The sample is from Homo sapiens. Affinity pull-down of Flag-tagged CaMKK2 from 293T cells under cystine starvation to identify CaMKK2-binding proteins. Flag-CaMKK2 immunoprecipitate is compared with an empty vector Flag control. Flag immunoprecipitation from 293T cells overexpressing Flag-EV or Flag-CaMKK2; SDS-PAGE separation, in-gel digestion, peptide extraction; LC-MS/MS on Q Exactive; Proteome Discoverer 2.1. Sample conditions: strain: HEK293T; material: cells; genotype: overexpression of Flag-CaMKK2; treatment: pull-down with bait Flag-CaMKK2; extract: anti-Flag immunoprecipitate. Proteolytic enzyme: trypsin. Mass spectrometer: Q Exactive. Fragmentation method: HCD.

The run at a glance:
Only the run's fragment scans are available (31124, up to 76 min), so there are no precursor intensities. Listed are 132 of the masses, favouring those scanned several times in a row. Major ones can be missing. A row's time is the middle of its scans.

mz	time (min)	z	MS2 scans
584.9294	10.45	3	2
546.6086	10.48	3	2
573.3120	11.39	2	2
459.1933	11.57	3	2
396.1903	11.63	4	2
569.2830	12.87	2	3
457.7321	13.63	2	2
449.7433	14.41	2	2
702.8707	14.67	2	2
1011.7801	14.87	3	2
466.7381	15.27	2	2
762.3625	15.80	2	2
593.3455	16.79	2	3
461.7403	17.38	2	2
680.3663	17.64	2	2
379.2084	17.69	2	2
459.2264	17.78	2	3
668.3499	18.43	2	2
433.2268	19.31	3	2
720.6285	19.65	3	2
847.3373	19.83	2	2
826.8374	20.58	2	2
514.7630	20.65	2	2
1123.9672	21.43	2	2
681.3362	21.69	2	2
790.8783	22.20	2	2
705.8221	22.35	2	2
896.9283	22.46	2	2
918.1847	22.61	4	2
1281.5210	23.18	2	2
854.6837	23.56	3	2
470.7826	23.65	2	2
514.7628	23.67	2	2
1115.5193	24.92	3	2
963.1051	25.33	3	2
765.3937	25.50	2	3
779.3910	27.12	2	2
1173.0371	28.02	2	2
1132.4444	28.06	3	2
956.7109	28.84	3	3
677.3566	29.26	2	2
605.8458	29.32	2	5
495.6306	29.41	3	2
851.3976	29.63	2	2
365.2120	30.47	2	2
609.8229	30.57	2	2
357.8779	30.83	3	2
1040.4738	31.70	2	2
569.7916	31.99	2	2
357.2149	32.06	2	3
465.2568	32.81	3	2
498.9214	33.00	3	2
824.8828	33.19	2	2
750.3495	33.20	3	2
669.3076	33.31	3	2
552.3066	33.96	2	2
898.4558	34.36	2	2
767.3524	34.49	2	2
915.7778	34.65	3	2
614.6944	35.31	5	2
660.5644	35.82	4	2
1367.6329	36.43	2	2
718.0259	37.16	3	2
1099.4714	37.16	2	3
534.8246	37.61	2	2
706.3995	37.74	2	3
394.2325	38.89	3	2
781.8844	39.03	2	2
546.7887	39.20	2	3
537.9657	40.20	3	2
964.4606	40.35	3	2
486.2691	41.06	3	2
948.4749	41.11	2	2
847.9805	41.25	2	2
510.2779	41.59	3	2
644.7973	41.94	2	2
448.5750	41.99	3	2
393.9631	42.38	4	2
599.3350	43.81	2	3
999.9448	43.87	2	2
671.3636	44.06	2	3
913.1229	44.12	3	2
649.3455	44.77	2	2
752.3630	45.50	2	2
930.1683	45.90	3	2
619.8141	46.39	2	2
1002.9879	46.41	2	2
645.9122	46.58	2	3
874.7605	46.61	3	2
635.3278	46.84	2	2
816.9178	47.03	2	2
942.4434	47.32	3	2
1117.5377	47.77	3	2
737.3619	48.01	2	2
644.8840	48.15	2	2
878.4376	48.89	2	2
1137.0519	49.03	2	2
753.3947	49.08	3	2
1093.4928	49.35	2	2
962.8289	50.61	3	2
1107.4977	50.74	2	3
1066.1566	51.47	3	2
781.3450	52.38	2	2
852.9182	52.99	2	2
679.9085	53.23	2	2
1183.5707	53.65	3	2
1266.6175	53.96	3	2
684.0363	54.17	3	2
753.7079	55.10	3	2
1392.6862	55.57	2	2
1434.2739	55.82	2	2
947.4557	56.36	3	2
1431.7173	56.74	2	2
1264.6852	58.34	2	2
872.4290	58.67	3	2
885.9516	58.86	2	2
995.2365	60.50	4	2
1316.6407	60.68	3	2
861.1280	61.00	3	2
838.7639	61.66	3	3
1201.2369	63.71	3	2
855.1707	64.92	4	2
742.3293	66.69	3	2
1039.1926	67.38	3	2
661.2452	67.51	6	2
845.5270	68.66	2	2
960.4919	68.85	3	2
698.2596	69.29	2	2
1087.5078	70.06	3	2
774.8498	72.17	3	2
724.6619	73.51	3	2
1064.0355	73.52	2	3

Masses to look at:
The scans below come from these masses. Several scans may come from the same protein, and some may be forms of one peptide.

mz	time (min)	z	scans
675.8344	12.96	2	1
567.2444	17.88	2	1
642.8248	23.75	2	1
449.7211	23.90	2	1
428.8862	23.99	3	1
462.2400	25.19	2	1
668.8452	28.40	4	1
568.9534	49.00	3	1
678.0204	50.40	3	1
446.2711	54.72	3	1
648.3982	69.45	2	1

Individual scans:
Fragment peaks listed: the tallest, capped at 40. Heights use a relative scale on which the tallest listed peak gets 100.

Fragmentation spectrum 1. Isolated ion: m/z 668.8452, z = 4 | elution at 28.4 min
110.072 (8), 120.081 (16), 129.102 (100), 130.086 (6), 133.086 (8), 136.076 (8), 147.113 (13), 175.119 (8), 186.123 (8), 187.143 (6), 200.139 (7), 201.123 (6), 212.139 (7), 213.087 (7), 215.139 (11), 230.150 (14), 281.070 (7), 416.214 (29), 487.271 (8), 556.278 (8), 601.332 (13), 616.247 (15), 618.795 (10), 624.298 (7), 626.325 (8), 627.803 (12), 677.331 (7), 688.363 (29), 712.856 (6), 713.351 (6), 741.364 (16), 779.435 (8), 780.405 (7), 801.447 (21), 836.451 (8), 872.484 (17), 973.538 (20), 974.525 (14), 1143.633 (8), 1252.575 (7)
Peak identities: 129.10 [y1-H2O] | 130.09 [y1-NH3] | 147.11 [y1] | 212.14 [b2-H2O] | 230.15 [b2] | 416.21 [y4] | 487.27 [y10++] | 601.33 [y6] | 688.36 [y7] | 801.45 [y8] | 872.48 [y9] | 973.54 [y10] | 1143.63 [y12]
Likeliest peptide: TKPQD[Carbamidomethyl]MISAGGESVAGITAISGKPGDK [10%]; TKPQDMISAGGE[Carbamidomethyl]SVAGITAISGKPGDK [10%]; TKPQDM[Carbamidomethyl]ISAGGESVAGITAISGKPGDK [5%]
The fragments leave the site open.
From: Calpastatin (CAST, P20810), if the peptide is right

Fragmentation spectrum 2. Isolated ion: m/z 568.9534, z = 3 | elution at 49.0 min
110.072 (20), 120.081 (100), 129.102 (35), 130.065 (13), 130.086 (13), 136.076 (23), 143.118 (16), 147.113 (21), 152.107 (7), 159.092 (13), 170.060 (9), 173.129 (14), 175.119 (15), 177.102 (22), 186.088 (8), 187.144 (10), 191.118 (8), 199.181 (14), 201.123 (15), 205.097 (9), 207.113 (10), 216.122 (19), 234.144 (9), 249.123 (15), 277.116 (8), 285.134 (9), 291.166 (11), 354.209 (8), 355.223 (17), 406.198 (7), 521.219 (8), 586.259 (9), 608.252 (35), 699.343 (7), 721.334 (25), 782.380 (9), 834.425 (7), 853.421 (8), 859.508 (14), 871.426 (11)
Peak identities: 110.07 [H immonium] | 120.08 [F immonium] | 129.10 [y1-H2O] | 130.09 [y1-NH3] | 147.11 [y1] | 173.13 [int. LS-CO] | 201.12 [int. LS] | 234.14 [y2] | 285.13 [b2] | 406.20 [y3] | 521.22 [y4] | 586.26 [b5] | 608.25 [y5] | 699.34 [b6] | 721.33 [y6] | 782.38 [b7-H2O] | 834.43 [y7] | 853.42 [b8-H2O] | 871.43 [b8]
Likeliest peptide: FHTEALTALLSDD[Carbamidomethyl]SK [60%]; FHTEALTALLSD[Carbamidomethyl]DSK [10%]
The fragments leave the site open.
From: Eukaryotic peptide chain release factor subunit 1 (ETF1, P62495), if the peptide is right

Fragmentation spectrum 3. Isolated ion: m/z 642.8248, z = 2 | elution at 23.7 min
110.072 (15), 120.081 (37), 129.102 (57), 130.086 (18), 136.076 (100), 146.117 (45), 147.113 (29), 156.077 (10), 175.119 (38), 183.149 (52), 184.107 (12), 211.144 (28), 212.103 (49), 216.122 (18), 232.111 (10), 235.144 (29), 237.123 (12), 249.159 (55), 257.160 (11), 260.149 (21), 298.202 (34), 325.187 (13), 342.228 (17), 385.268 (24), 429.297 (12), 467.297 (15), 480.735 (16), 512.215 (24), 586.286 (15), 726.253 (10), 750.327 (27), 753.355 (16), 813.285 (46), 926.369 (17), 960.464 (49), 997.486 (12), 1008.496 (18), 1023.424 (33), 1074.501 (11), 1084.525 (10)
Peak identities: 120.08 [F immonium] | 129.10 [y1-H2O] | 130.09 [y1-NH3] | 136.08 [Y immonium] | 147.11 [y1] | 249.16 [a2] | 257.16 [y2-H2O] | 1008.50 [y8]
Likeliest peptide: YIEDKDVFQK [60%]
From: Cullin-1 (CUL1, Q13616), if the peptide is right

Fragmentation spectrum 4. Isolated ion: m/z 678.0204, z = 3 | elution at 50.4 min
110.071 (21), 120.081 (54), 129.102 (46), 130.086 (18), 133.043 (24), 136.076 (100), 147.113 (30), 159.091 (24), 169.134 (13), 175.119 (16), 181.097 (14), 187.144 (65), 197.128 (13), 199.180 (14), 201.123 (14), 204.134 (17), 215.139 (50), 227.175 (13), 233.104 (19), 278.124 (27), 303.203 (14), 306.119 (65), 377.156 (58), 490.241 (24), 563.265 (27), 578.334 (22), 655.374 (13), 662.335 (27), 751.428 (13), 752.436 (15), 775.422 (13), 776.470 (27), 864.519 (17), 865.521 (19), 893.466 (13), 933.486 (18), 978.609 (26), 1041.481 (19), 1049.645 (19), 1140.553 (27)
Peak identities: 129.10 [y1-H2O] | 130.09 [y1-NH3] | 133.04 [C(cam) immonium] | 136.08 [Y immonium] | 147.11 [y1] | 169.13 [a2] | 197.13 [b2] | 204.13 [y2] | 563.27 [y5] | 578.33 [b6] | 662.34 [y6] | 775.42 [y7] | 776.47 [b8] | 933.49 [y9]
Likeliest peptide: VPPNGLVVYC[Carbamidomethyl]GTIVTEEGK [99%]
From: Eukaryotic peptide chain release factor subunit 1 (ETF1, P62495)

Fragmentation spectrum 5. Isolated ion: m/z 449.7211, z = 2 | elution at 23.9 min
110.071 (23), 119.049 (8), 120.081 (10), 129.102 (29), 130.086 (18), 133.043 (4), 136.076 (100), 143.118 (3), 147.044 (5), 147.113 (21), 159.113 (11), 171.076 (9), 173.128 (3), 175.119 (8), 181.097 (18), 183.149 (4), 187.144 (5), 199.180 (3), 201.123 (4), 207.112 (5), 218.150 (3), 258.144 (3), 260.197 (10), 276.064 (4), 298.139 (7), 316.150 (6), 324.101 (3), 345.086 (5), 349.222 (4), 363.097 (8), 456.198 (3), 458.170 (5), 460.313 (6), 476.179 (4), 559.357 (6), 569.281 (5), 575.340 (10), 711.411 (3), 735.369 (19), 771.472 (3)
Peak identities: 129.10 [y1-H2O] | 130.09 [y1-NH3] | 133.04 [C(cam) immonium] | 136.08 [Y immonium] | 147.11 [y1] | 173.13 [int. SL-CO] | 201.12 [int. SL] | 260.20 [y2] | 276.06 [int. C[Carbamidomethyl]D] | 298.14 [int. DSL-H2O] | 316.15 [int. DSL] | 324.10 [b2] | 345.09 [int. C[Carbamidomethyl]DS-H2O] | 363.10 [int. C[Carbamidomethyl]DS] | 460.31 [y4] | 476.18 [int. C[Carbamidomethyl]DSL] | 575.34 [y5] | 735.37 [y6]
Likeliest peptide: YC[Carbamidomethyl]DSLLK [99%]
From: Cullin-1 (CUL1, Q13616)

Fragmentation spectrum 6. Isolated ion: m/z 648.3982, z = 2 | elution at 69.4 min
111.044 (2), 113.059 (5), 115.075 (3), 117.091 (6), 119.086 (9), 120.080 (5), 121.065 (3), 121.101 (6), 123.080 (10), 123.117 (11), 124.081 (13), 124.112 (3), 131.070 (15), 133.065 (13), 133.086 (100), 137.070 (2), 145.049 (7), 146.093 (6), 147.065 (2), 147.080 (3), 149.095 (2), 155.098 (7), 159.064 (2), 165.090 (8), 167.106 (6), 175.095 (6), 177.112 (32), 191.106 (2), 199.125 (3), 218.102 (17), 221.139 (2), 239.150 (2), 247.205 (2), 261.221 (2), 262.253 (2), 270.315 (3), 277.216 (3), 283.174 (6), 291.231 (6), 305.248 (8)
Peak identities: -
Likeliest peptide: unidentified

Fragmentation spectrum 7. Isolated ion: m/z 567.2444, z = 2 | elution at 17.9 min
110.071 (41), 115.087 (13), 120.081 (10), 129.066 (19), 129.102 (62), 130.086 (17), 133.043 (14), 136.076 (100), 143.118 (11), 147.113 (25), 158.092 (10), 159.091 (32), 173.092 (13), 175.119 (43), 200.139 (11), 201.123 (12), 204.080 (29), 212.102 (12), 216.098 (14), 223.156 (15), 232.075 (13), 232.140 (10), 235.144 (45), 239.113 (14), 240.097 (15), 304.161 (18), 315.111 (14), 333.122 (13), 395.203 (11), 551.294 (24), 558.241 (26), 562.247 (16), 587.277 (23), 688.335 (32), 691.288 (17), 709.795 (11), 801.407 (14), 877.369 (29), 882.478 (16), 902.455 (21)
Peak identities: 158.09 [y1-NH3] | 159.09 [W immonium] | 175.12 [y1] | 239.11 [b2-H2O] | 240.10 [b2-NH3] | 304.16 [y2] | 558.24 [p-H2O++] | 562.25 [y4] | 691.29 [y5] | 877.37 [y6]
Likeliest peptide: QQWEEEER [99%]
From: Coiled-coil domain-containing protein 174 (CCDC174, Q6PII3)
Probably mixed in: C[Carbamidomethyl]ATITPDEAR [z=2] - 232.08 [b2] | 333.12 [b3] | 587.28 [y5] | 801.41 [y7] | 902.46 [y8]

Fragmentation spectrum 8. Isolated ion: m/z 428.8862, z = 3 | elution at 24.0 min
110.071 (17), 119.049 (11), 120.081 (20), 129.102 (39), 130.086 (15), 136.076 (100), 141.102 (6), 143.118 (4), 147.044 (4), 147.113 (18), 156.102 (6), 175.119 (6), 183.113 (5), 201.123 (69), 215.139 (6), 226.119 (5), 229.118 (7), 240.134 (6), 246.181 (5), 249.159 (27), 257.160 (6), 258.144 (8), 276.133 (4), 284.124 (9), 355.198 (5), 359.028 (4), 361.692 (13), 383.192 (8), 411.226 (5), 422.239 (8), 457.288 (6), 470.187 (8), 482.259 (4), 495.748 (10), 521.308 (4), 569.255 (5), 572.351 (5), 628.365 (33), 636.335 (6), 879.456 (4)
Peak identities: 120.08 [F immonium] | 129.10 [y1-H2O] | 130.09 [y1-NH3] | 136.08 [Y immonium] | 147.11 [y1] | 249.16 [a2] | 257.16 [y2-H2O] | 258.14 [y2-NH3] | 276.13 [int. FQ] | 422.24 [y3] | 495.75 [y8-H2O++] | 521.31 [y4] | 636.34 [y5] | 879.46 [y7]
Likeliest peptide: YIEDKDVFQK [99%]
From: Cullin-1 (CUL1, Q13616)

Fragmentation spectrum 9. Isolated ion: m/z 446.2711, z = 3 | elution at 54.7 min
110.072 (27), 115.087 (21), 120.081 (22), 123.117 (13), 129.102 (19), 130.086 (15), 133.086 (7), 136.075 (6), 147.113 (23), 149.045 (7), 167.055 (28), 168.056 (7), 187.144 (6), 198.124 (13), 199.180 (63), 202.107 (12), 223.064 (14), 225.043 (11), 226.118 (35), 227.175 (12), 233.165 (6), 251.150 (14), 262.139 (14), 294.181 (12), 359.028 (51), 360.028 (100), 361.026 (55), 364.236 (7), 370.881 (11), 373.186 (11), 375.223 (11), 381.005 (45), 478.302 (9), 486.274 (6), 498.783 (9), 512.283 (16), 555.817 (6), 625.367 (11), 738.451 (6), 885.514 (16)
Peak identities: 110.07 [H immonium] | 120.08 [F immonium] | 129.10 [y1-H2O] | 130.09 [y1-NH3] | 147.11 [y1] | 199.18 [a2] | 227.18 [b2] | 262.14 [y2] | 364.24 [int. LLH] | 370.88 [y9+++] | 373.19 [int. PQF] | 375.22 [y3] | 486.27 [int. LPQF] | 498.78 [y8-NH3++] | 512.28 [y4] | 555.82 [y9++] | 625.37 [y5] | 738.45 [y6] | 885.51 [y7]
Likeliest peptide: LLPQFLLHLDK [99%]
From: Carnosine N-methyltransferase (CARNMT1, Q8N4J0)

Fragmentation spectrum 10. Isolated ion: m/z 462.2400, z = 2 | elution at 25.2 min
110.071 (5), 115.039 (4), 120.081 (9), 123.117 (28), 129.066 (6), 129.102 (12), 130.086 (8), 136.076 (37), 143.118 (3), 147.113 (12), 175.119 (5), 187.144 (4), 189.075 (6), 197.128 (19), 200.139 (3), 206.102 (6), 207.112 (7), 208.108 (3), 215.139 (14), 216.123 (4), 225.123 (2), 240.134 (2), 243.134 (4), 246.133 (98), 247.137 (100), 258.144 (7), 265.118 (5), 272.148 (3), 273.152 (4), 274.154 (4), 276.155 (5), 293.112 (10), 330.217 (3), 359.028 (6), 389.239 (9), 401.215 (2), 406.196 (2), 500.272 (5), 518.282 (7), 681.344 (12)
Peak identities: 129.10 [y1-H2O] | 130.09 [y1-NH3] | 136.08 [Y immonium] | 147.11 [y1] | 215.14 [a2] | 225.12 [b2-H2O] | 243.13 [b2] | 258.14 [y2-H2O] | 276.16 [y2] | 389.24 [y3] | 406.20 [b3] | 500.27 [y4-H2O] | 518.28 [y4] | 681.34 [y5]
Likeliest peptide: EIYELEK [99%]
From: Mitochondrial assembly of ribosomal large subunit protein 1 (MALSU1, Q96EH3)

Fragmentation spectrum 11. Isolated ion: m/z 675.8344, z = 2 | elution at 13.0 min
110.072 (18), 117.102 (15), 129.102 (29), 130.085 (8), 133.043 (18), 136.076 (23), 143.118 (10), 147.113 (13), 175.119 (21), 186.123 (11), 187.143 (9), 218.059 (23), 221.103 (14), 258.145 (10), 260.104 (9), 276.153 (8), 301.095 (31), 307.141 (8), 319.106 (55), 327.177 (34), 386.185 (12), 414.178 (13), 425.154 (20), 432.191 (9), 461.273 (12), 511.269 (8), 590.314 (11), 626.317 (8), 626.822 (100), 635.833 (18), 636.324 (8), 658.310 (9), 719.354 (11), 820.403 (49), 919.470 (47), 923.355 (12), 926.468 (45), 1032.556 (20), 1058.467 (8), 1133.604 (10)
Peak identities: 129.10 [y1-H2O] | 130.09 [y1-NH3] | 133.04 [a1] | 147.11 [y1] | 186.12 [int. GK] | 218.06 [b2] | 258.15 [y2-H2O] | 276.15 [y2] | 301.10 [b3-H2O] | 319.11 [b3] | 414.18 [b4-H2O] | 432.19 [b4] | 461.27 [y4] | 590.31 [y5] | 719.35 [y6] | 820.40 [y7] | 919.47 [y8] | 1032.56 [y9] | 1133.60 [y10]
Likeliest peptide: C[Carbamidomethyl]GTIVTEEGKEK [99%]
From: Eukaryotic peptide chain release factor subunit 1 (ETF1, P62495)

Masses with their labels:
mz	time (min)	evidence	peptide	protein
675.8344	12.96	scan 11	C[Carbamidomethyl]GTIVTEEGKEK	ETF1
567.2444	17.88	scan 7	QQWEEEER	CCDC174
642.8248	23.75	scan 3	YIEDKDVFQK (uncertain)	CUL1, if the peptide is right
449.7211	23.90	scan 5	YC[Carbamidomethyl]DSLLK	CUL1
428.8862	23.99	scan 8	YIEDKDVFQK	CUL1
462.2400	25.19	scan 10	EIYELEK	MALSU1
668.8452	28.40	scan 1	TKPQD[Carbamidomethyl]MISAGGESVAGITAISGKPGDK (only a guess)	CAST, if the peptide is right
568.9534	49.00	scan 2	FHTEALTALLSDD[Carbamidomethyl]SK (uncertain)	ETF1, if the peptide is right
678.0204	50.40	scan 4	VPPNGLVVYC[Carbamidomethyl]GTIVTEEGK	ETF1
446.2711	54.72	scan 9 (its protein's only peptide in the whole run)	LLPQFLLHLDK	CARNMT1 (rests on one peptide)
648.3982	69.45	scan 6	unknown	-

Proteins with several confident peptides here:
- Scans 4 and 11: 2 peptides of Eukaryotic peptide chain release factor subunit 1 (ETF1, P62495). These scans cover residues 88-108 of its 437 residues. Scan 2 may belong here too.
- Scans 5 and 8: 2 peptides of Cullin-1 (CUL1, Q13616). These scans cover residues 425-431 and 455-464 of its 776 residues. Scan 3 may belong here too.